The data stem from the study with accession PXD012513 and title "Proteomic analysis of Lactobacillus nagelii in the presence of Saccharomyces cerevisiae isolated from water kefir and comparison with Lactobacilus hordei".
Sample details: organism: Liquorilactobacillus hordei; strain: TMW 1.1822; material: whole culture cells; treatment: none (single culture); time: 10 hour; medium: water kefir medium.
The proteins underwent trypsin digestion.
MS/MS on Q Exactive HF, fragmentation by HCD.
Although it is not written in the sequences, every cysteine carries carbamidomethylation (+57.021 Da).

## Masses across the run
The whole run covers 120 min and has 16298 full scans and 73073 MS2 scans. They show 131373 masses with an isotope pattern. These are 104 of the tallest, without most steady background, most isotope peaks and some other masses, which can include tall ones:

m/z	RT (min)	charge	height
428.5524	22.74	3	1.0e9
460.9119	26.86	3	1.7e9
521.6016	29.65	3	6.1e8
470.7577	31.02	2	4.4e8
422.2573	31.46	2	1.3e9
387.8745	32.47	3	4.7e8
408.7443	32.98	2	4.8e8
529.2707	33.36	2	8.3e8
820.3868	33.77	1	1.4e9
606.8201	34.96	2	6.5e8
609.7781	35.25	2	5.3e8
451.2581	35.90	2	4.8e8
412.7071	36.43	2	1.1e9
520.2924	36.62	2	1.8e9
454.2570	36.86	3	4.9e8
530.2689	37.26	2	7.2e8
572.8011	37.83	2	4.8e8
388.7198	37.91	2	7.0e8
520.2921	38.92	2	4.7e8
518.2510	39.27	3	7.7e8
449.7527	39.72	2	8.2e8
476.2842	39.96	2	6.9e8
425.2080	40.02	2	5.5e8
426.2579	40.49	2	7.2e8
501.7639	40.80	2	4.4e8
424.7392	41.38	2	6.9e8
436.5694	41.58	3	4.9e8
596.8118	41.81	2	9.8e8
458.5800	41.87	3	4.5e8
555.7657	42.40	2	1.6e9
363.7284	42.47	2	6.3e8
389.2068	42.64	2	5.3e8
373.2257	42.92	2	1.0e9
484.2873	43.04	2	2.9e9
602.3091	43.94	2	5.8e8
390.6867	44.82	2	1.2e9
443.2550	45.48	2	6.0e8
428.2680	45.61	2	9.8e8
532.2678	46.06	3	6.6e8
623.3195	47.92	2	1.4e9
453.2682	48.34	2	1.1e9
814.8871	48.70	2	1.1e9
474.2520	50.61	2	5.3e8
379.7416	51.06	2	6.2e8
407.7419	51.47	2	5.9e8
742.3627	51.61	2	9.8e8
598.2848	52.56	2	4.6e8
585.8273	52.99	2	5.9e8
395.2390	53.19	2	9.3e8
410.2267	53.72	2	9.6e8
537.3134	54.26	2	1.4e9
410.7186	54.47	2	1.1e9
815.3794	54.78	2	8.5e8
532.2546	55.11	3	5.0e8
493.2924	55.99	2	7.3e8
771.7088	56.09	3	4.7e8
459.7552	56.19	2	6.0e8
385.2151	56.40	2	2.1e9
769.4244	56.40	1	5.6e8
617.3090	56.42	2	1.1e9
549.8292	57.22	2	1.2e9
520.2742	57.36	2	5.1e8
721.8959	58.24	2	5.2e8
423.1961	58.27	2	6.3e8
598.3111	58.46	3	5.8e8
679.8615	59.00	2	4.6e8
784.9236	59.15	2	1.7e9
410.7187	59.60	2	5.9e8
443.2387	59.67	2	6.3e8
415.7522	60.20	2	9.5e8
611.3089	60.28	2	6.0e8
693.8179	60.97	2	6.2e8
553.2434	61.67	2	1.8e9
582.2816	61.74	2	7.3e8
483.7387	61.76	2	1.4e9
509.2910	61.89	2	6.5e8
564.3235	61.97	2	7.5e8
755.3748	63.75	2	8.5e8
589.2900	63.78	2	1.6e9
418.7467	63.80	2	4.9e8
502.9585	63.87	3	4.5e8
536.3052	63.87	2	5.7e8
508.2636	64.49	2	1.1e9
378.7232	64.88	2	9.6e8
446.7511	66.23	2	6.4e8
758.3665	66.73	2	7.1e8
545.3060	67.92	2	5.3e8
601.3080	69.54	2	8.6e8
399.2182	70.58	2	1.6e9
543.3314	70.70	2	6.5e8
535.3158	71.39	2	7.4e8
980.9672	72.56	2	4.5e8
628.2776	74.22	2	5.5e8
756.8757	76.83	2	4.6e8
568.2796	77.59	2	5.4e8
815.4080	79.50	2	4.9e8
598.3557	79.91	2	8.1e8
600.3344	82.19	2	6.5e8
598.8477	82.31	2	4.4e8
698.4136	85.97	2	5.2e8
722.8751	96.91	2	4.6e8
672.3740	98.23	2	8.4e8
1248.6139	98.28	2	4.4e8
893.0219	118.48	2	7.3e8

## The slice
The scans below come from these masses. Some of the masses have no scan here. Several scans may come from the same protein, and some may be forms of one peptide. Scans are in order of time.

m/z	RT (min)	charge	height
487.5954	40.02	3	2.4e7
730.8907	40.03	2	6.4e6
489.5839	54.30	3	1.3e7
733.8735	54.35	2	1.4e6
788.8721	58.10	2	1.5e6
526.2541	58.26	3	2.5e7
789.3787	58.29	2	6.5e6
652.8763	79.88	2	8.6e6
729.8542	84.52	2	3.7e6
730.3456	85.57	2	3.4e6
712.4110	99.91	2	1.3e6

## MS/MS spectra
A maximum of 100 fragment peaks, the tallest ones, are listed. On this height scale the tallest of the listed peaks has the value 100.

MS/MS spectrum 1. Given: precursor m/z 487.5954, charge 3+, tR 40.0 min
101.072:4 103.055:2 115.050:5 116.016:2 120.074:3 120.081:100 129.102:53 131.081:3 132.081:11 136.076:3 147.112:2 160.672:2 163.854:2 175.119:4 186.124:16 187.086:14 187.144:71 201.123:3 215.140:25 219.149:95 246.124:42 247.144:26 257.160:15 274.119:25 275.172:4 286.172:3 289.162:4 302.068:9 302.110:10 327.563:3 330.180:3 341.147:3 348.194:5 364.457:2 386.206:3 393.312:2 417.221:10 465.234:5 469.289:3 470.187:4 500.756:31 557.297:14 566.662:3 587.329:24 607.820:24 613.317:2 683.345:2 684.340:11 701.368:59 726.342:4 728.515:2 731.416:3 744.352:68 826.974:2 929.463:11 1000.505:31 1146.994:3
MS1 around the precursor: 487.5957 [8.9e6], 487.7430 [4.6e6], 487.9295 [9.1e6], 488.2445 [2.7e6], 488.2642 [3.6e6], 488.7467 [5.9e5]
Ions assigned: {"y1": 147.112, "y2": 275.172, "y6": 744.352, "y8": 929.463, "y8²⁺": 465.234, "y9": 1000.505, "y9²⁺": 500.756, "y10²⁺": 557.297, "y11²⁺": 607.820, "b2": 247.144, "b3": 348.194, "y1-H2O": 129.102, "y2-H2O": 257.160, "y3-H2O": 386.206, "y6-H2O": 726.342, "b3-H2O": 330.180, "a2": 219.149, "int GK": 186.124, "int TI-CO": 187.144, "int VT": 201.123, "int TI": 215.140, "int PNE": 341.147, "int PNEE": 470.187, "immonium Q": 101.072, "immonium F": 120.081}
Putative IDs:
1. FVTIAGKPNEEQK, high

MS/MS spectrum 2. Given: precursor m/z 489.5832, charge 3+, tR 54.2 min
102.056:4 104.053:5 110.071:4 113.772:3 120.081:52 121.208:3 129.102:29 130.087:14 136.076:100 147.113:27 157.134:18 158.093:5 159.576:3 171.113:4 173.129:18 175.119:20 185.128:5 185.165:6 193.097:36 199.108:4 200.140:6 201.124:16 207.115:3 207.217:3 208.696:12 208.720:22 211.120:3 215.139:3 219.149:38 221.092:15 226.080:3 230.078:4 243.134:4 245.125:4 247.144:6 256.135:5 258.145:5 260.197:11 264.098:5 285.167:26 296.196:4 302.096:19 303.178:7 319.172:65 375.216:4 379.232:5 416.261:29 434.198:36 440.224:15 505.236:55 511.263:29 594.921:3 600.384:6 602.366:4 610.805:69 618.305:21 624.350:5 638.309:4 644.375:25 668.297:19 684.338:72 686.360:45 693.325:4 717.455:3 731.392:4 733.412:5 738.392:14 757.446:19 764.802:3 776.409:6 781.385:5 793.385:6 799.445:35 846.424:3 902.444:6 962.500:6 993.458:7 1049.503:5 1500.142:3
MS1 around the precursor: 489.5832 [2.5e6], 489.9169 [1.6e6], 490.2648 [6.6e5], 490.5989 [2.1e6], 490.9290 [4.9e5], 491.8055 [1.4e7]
Ions assigned: {"y1": 175.119, "y3": 319.172, "y4": 434.198, "y5": 505.236, "y6": 668.297, "y7": 781.385, "y9": 993.458, "y11²⁺": 610.805, "y12²⁺": 684.338, "b2": 247.144, "b6": 686.360, "b7": 799.445, "b8": 962.500, "y1-NH3": 158.093, "y2-NH3": 245.125, "b12-NH3²⁺": 638.309, "a2": 219.149, "int FAR": 375.216, "int ARPD": 440.224, "immonium F": 120.081, "immonium Y": 136.076}
Putative IDs:
1. VFARPDIYADGSR, high

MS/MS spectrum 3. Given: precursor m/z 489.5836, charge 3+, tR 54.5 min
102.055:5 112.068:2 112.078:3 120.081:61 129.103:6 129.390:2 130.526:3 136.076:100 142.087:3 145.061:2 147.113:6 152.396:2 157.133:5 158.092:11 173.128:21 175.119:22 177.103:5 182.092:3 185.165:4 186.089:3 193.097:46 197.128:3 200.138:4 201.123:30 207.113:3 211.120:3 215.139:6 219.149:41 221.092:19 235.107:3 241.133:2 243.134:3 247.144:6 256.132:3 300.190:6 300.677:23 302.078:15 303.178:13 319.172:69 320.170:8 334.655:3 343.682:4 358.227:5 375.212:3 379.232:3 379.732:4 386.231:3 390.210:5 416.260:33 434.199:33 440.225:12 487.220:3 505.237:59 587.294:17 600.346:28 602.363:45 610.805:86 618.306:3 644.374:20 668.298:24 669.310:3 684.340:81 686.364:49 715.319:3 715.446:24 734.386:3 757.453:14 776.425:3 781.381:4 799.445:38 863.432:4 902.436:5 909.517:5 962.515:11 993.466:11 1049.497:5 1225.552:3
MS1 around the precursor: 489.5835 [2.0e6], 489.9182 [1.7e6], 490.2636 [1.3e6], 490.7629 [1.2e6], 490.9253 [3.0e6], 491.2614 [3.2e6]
Same precursor as scan 2 and at about the same time. The peaks in common include that scan's y3, y4, y5, y6, y7, y9, y11²⁺ and y12²⁺.
Ions assigned: {"y1": 175.119, "y3": 319.172, "y4": 434.199, "y5": 505.237, "y6": 668.298, "y6²⁺": 334.655, "y7": 781.381, "y9": 993.466, "y11²⁺": 610.805, "y12²⁺": 684.340, "b2": 247.144, "b6": 686.364, "b6²⁺": 343.682, "b7": 799.445, "b8": 962.515, "y1-NH3": 158.092, "a2": 219.149, "int GS": 145.061, "int YA-CO": 207.113, "int YA": 235.107, "int FAR": 375.212, "int ARPD": 440.225, "immonium F": 120.081, "immonium Y": 136.076}
Putative IDs:
1. VFARPDIYADGSR, high

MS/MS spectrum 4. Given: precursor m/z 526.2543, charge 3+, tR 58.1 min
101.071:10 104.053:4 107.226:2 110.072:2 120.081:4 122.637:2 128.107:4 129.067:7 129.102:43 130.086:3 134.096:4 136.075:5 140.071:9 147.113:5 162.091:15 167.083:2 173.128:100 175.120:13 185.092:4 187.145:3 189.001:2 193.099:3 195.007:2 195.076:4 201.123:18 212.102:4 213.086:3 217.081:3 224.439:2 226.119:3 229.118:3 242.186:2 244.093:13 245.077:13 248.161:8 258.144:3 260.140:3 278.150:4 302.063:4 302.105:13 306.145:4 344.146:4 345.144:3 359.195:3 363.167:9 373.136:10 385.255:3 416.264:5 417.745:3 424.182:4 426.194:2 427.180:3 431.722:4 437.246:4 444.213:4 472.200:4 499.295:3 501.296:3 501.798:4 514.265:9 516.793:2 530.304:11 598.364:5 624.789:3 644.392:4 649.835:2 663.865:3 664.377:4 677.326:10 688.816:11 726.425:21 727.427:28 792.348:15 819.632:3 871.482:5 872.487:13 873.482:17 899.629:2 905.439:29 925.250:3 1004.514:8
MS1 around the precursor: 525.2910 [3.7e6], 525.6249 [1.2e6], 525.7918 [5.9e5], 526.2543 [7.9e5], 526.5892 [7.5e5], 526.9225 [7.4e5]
Ions assigned: {"y1": 147.113, "y2": 248.161, "y4": 514.265, "y5": 677.326, "y6": 792.348, "y7": 905.439, "y8": 1004.514, "y10²⁺": 624.789, "y12²⁺": 688.816, "b2": 201.123, "b3": 258.144, "b5": 444.213, "y1-H2O": 129.102, "y1-NH3": 130.086, "y3-H2O": 359.195, "b5-H2O": 426.194, "a2": 173.128, "int GAD": 244.093, "int DEV": 344.146, "int GADE": 373.136, "immonium H": 110.072, "immonium Y": 136.075}
Putative IDs:
1. SLGADEVIDYHETK, high

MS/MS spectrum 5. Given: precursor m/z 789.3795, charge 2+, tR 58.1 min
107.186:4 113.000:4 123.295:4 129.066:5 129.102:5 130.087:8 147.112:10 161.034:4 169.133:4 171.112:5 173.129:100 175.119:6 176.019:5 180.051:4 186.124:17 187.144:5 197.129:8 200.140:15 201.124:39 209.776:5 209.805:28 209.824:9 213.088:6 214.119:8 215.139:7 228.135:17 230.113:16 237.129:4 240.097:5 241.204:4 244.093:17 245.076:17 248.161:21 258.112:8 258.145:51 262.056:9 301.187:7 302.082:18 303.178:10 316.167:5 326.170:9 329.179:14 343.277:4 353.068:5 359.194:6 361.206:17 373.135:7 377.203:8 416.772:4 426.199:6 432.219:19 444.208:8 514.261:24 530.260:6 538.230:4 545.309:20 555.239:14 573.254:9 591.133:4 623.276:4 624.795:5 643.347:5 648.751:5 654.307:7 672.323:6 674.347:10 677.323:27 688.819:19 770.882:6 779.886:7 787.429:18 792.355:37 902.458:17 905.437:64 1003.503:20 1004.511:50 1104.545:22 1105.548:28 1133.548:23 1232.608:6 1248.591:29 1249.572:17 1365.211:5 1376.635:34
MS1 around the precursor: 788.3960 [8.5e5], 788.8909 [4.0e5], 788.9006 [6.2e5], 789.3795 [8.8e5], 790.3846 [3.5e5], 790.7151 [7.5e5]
Ions assigned: {"y1": 147.112, "y2": 248.161, "y3": 377.203, "y4": 514.261, "y5": 677.323, "y6": 792.355, "y7": 905.437, "y8": 1004.511, "y9": 1133.548, "y10": 1248.591, "y10²⁺": 624.795, "y12": 1376.635, "y12²⁺": 688.819, "b2": 201.124, "b3": 258.145, "b4": 329.179, "b5": 444.208, "b6": 573.254, "b7": 672.323, "y1-H2O": 129.102, "y1-NH3": 130.087, "y3-H2O": 359.194, "b5-H2O": 426.199, "b6-H2O": 555.239, "b7-H2O": 654.307, "a2": 173.129, "a4": 301.187, "parent-H2O²⁺": 779.886, "int GA": 129.066, "int LG": 171.112, "int GAD": 244.093, "int DE": 245.076, "int GADE": 373.135}
Putative IDs:
1. SLGADEVIDYHETK at M+1, high

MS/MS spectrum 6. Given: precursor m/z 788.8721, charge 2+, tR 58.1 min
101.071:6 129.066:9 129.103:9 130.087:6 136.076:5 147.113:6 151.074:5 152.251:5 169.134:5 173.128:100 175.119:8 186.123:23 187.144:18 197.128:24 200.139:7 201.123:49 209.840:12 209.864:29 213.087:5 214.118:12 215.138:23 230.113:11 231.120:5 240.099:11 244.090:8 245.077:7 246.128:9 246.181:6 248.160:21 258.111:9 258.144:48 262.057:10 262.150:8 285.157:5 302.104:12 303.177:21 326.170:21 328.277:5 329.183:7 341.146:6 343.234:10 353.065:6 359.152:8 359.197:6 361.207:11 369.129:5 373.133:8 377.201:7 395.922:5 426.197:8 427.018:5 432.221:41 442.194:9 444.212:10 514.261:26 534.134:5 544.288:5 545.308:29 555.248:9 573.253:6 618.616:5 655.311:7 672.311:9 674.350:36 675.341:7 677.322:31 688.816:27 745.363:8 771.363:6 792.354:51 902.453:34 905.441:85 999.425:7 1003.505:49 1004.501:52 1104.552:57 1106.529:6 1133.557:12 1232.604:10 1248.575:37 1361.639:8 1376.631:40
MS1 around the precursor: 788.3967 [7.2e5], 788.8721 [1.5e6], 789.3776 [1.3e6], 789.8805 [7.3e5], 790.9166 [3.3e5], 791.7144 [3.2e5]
Same neutral mass as scan 4, at another charge and at about the same time. Shared peaks include that scan's y1, y2, y4, y5, y6, y7, y8 and y12²⁺.
Ions assigned: {"y1": 147.113, "y2": 248.160, "y3": 377.201, "y4": 514.261, "y5": 677.322, "y6": 792.354, "y7": 905.441, "y8": 1004.501, "y9": 1133.557, "y10": 1248.575, "y12": 1376.631, "y12²⁺": 688.816, "y13²⁺": 745.363, "b2": 201.123, "b3": 258.144, "b4": 329.183, "b5": 444.212, "b6": 573.253, "b7": 672.311, "y1-H2O": 129.103, "y1-NH3": 130.087, "y3-H2O": 359.197, "b5-H2O": 426.197, "b6-H2O": 555.248, "a2": 173.128, "int GA-CO": 101.071, "int GA": 129.066, "int GAD": 244.090, "int DE": 245.077, "int GADE": 373.133, "immonium Y": 136.076}
Putative IDs:
1. SLGADEVIDYHETK, fairly high
Further peaks fit a co-eluting peptide: LTEQTTDLEIEQR/2 at m/z 788.39, with y1 175.119, b2 215.138, y2 303.177, y3 432.221, y4 545.308, y5 674.350, b8 902.453, y8 1003.505, y9 1104.552, y10 1232.604

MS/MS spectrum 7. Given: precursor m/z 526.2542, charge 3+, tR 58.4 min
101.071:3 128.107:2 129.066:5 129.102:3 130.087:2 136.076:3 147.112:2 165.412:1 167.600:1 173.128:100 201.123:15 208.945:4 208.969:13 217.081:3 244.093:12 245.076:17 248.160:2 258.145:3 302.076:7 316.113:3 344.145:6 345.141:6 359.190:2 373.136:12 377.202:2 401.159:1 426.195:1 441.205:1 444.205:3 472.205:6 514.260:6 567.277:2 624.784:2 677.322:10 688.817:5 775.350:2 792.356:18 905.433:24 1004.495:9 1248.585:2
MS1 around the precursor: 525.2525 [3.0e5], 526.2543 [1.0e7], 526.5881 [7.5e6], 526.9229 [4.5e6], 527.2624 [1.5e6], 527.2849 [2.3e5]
The same precursor as scan 4 and at about the same time. Shared peaks include scan 4's y2, y4, y5, y6, y7, y8, y10²⁺ and y12²⁺.
Ions assigned: {"y1": 147.112, "y2": 248.160, "y3": 377.202, "y4": 514.260, "y5": 677.322, "y6": 792.356, "y7": 905.433, "y8": 1004.495, "y9²⁺": 567.277, "y10": 1248.585, "y10²⁺": 624.784, "y12²⁺": 688.817, "b2": 201.123, "b3": 258.145, "b5": 444.205, "y1-H2O": 129.102, "y1-NH3": 130.087, "y3-H2O": 359.190, "b5-H2O": 426.195, "a2": 173.128, "int GA-CO": 101.071, "int GA": 129.066, "int DE-CO": 217.081, "int GAD": 244.093, "int DE": 245.076, "int ADE": 316.113, "int DEV": 344.145, "int GADE": 373.136, "immonium Y": 136.076}
Putative IDs:
1. SLGADEVIDYHETK, high

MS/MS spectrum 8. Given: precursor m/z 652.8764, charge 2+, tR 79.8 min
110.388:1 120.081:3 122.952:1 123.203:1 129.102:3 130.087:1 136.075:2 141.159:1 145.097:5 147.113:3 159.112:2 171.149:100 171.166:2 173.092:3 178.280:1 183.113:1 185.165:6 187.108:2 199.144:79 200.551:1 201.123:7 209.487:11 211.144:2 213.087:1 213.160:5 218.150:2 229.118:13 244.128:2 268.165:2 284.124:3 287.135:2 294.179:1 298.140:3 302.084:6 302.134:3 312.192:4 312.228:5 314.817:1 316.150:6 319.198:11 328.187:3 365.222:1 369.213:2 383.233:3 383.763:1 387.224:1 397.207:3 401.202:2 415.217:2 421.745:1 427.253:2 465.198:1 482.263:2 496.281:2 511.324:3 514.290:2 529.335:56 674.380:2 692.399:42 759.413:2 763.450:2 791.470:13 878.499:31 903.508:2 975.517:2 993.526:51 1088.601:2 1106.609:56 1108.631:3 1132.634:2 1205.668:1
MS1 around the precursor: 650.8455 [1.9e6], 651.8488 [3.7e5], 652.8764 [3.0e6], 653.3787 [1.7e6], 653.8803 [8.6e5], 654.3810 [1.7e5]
Ions assigned: {"y1": 147.113, "y2": 218.150, "y3": 319.198, "y5": 529.335, "y6": 692.399, "y7": 791.470, "y8": 878.499, "y9": 993.526, "y10": 1106.609, "y11": 1205.668, "b2": 199.144, "b3": 312.228, "b4": 427.253, "b5": 514.290, "y1-H2O": 129.102, "y1-NH3": 130.087, "y2-NH3": 201.123, "y5-H2O": 511.324, "y6-H2O": 674.380, "y9-H2O": 975.517, "y10-H2O": 1088.601, "b5-H2O": 496.281, "a2": 171.149, "int TA-CO": 145.097, "int SV-CO": 159.112, "int TA": 173.092, "int VI-CO": 185.165, "int SV": 187.108, "int PL": 211.144, "int VI": 213.160, "int ID": 229.118, "int DSV-H2O": 284.124, "int PLT-H2O": 294.179, "int IDS-H2O": 298.140, "int DSV": 302.134, "int PLT": 312.192, "int IDS": 316.150, "int VID": 328.187, "int VIDS": 415.217, "int DSVY": 465.198, "immonium Y": 136.075}
Putative IDs:
1. VVIDSVYPLTAK, high

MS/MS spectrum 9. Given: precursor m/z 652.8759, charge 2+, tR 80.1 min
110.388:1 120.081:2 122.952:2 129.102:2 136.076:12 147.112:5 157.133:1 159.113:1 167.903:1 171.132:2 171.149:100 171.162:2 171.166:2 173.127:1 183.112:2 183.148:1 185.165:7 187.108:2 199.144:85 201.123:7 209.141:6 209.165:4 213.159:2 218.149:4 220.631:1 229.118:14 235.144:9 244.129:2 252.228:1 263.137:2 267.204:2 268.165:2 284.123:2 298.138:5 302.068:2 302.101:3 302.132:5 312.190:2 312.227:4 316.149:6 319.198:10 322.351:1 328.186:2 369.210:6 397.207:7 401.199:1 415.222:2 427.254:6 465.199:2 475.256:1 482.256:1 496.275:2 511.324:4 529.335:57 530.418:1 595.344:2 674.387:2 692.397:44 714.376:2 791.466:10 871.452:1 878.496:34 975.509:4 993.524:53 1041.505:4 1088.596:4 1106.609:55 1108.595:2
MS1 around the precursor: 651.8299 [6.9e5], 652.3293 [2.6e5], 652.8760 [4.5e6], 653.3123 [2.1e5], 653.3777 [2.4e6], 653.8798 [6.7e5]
Same precursor as scan 8 and at about the same time. The peaks in common include scan 8's y2, y3, y5, y6, y7, y8, y9 and y10.
Ions assigned: {"y1": 147.112, "y2": 218.149, "y3": 319.198, "y5": 529.335, "y6": 692.397, "y7": 791.466, "y8": 878.496, "y9": 993.524, "y10": 1106.609, "b2": 199.144, "b3": 312.227, "b4": 427.254, "y1-H2O": 129.102, "y2-NH3": 201.123, "y5-H2O": 511.324, "y6-H2O": 674.387, "y9-H2O": 975.509, "y10-H2O": 1088.596, "b5-H2O": 496.275, "b6-H2O": 595.344, "a2": 171.149, "int SV-CO": 159.113, "int VI-CO": 185.165, "int SV": 187.108, "int VI": 213.159, "int ID": 229.118, "int VY-CO": 235.144, "int VY": 263.137, "int DSV-H2O": 284.123, "int IDS-H2O": 298.138, "int DSV": 302.132, "int PLT": 312.190, "int IDS": 316.149, "int VID": 328.186, "int DSVY": 465.199, "int YPLT": 475.256, "immonium Y": 136.076}
Putative IDs:
1. VVIDSVYPLTAK, high

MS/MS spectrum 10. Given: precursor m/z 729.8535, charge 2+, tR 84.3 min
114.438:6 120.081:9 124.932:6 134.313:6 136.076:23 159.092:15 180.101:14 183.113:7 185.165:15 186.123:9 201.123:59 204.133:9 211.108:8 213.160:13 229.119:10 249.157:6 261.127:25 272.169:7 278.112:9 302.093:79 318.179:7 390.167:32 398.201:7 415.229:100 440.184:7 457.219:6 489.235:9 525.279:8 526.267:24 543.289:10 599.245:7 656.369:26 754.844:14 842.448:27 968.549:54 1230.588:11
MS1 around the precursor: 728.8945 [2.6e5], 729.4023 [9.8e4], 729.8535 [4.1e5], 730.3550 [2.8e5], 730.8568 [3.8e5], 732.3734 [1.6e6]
Ions assigned: {"y2": 204.133, "y3": 318.179, "y4": 415.229, "y5": 543.289, "y6": 656.369, "y7": 842.448, "y10": 1230.588, "b2": 229.119, "y2-H2O": 186.123, "y4-NH3": 398.201, "y5-NH3": 526.267, "b2-H2O": 211.108, "b5-H2O": 599.245, "a2": 201.123, "int WLQP": 525.279, "immonium W": 159.092}
Putative IDs:
1. EVSDWWLQPNGK, high

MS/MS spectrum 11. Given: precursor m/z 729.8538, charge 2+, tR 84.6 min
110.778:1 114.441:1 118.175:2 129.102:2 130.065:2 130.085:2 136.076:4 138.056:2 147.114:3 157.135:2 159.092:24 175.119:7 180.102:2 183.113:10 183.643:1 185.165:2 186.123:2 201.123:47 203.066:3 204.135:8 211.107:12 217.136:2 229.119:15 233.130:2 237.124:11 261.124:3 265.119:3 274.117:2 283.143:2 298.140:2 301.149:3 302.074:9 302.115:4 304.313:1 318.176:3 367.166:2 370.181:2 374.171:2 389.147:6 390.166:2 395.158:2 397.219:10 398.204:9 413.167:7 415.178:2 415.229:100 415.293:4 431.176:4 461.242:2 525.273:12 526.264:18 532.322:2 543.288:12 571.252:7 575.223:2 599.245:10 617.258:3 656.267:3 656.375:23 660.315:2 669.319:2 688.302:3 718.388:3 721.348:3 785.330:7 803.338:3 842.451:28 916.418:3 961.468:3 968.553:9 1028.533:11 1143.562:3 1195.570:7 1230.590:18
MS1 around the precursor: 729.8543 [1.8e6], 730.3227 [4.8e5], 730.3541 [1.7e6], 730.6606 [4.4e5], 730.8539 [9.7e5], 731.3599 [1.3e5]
The same precursor as scan 10 and at about the same time. Shared peaks include scan 10's b2, y2, y3, y4, y5, y6, y7 and y10.
Ions assigned: {"y1": 147.114, "y2": 204.135, "y3": 318.176, "y4": 415.229, "y5": 543.288, "y6": 656.375, "y7": 842.451, "y8": 1028.533, "y9": 1143.562, "y10": 1230.590, "b2": 229.119, "b4": 431.176, "b5": 617.258, "b6": 803.338, "b7": 916.418, "y1-H2O": 129.102, "y1-NH3": 130.085, "y2-H2O": 186.123, "y3-NH3": 301.149, "y4-H2O": 397.219, "y4-NH3": 398.204, "y5-NH3": 526.264, "b2-H2O": 211.107, "b3-H2O": 298.140, "b4-H2O": 413.167, "b5-H2O": 599.245, "b6-H2O": 785.330, "a2": 201.123, "parent-NH3²⁺": 721.348, "int SD": 203.066, "int DW-CO": 274.117, "int DW": 302.115, "int SDW": 389.147, "int SDWW": 575.223, "immonium W": 159.092}
Putative IDs:
1. EVSDWWLQPNGK, high

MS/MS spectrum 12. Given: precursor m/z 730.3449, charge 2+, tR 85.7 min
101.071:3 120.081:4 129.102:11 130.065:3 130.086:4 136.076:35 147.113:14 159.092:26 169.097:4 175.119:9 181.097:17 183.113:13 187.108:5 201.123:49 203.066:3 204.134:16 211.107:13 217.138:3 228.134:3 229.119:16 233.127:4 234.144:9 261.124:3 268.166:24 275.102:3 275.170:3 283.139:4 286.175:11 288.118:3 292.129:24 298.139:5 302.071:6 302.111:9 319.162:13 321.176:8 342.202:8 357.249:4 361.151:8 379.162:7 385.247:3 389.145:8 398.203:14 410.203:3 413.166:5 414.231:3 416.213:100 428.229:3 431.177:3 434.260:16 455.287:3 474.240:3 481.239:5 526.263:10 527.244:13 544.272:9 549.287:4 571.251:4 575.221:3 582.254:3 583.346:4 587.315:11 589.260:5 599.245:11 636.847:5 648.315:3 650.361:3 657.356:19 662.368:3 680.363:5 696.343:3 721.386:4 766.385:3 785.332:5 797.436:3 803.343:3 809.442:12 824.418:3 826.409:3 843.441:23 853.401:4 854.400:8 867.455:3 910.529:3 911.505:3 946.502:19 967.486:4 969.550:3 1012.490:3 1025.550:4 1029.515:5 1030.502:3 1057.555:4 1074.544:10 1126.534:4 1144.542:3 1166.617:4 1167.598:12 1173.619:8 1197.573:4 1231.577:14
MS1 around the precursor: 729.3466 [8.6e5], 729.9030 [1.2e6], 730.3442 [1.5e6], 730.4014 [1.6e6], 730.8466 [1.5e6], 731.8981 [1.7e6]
Relative to scan 11, this peptide measures about 0.98 Da heavier. Shared peaks include scan 11's b2, b4, b6, y1 and y2. Moved by the same mass: that scan's y3 to 319.162, y4 to 416.213, y5 to 544.272, y6 to 657.356, y7 to 843.441.
Ions assigned: {"y1": 147.113, "y2": 204.134, "y3": 319.162, "y4": 416.213, "y5": 544.272, "y6": 657.356, "y7": 843.441, "y8": 1029.515, "y9": 1144.542, "y10": 1231.577, "b2": 229.119, "b4": 431.177, "b6": 803.343, "y1-H2O": 129.102, "y1-NH3": 130.086, "y2-NH3": 187.108, "y4-H2O": 398.203, "y5-NH3": 527.244, "y7-NH3": 826.409, "y8-NH3": 1012.490, "y9-H2O": 1126.534, "b2-H2O": 211.107, "b3-H2O": 298.139, "b4-H2O": 413.166, "b5-H2O": 599.245, "b6-H2O": 785.332, "a2": 201.123, "int SD": 203.066, "int DW": 302.111, "int SDW": 389.145, "int WLQ": 428.229, "int SDWW": 575.221, "immonium Q": 101.071, "immonium W": 159.092}
Putative IDs:
1. EVSDWWLQPN(+0.98)GK, high

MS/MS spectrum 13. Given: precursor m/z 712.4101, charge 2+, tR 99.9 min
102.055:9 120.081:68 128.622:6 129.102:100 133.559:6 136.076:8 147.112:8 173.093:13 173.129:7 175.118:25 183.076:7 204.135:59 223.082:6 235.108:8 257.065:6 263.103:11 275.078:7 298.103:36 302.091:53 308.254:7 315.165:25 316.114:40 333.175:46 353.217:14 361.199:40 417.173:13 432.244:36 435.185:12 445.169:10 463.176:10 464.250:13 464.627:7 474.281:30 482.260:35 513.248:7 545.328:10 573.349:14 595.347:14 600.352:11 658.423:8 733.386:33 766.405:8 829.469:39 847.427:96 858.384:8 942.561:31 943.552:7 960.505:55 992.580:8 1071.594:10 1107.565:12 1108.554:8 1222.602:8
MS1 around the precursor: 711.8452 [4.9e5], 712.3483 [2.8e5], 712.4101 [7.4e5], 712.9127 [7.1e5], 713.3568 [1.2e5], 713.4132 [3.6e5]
Ions assigned: {"y1": 147.112, "y2": 204.135, "y3": 333.175, "y4": 432.244, "y5": 545.328, "y6": 658.423, "y8": 829.469, "y9": 942.561, "y10": 1071.594, "y11²⁺": 600.352, "b3": 353.217, "b4": 482.260, "b5": 595.347, "b7": 766.405, "b9": 992.580, "y1-H2O": 129.102, "y3-H2O": 315.165, "b4-H2O": 464.250, "immonium E": 102.055}
Putative IDs:
1. (-17.03)-QLKELGNLIVEGK, high
Further peaks fit a co-eluting peptide: EADFINCVIWR/2 at m/z 711.84, with y1 175.118, b3 316.114, y2 361.199, y3 474.281, y4 573.349, y6 847.427, y7 960.505, y9 1222.602

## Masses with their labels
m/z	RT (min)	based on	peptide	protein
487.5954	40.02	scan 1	FVTIAGKPNEEQK	NADPH:quinone reductase (A0A3Q8C8G1)
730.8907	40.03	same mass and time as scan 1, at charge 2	FVTIAGKPNEEQK	NADPH:quinone reductase (A0A3Q8C8G1)
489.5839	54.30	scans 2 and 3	VFARPDIYADGSR	NADPH:quinone reductase (A0A3Q8C8G1)
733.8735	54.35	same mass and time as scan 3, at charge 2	VFARPDIYADGSR	NADPH:quinone reductase (A0A3Q8C8G1)
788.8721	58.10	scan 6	SLGADEVIDYHETK	NADPH:quinone reductase (A0A3Q8C8G1)
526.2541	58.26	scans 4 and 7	SLGADEVIDYHETK	NADPH:quinone reductase (A0A3Q8C8G1)
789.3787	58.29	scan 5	SLGADEVIDYHETK at M+1	NADPH:quinone reductase (A0A3Q8C8G1)
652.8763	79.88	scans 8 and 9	VVIDSVYPLTAK	NADPH:quinone reductase (A0A3Q8C8G1)
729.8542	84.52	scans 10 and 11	EVSDWWLQPNGK	NADPH:quinone reductase (A0A3Q8C8G1)
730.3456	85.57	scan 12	EVSDWWLQPN(+0.98)GK	NADPH:quinone reductase (A0A3Q8C8G1)
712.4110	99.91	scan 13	(-17.03)-QLKELGNLIVEGK	NADPH:quinone reductase (A0A3Q8C8G1)

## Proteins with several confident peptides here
- Scans 1, 2, 3, 4, 5, 6, 7, 8, 9, 10, 11, 12 and 13: 6 peptides of NADPH:quinone reductase (BSQ49_00850, A0A3Q8C8G1, Liquorilactobacillus hordei). These scans cover residues 87-99, 189-202, 233-245, 250-274 and 277-288 of its 311 residues.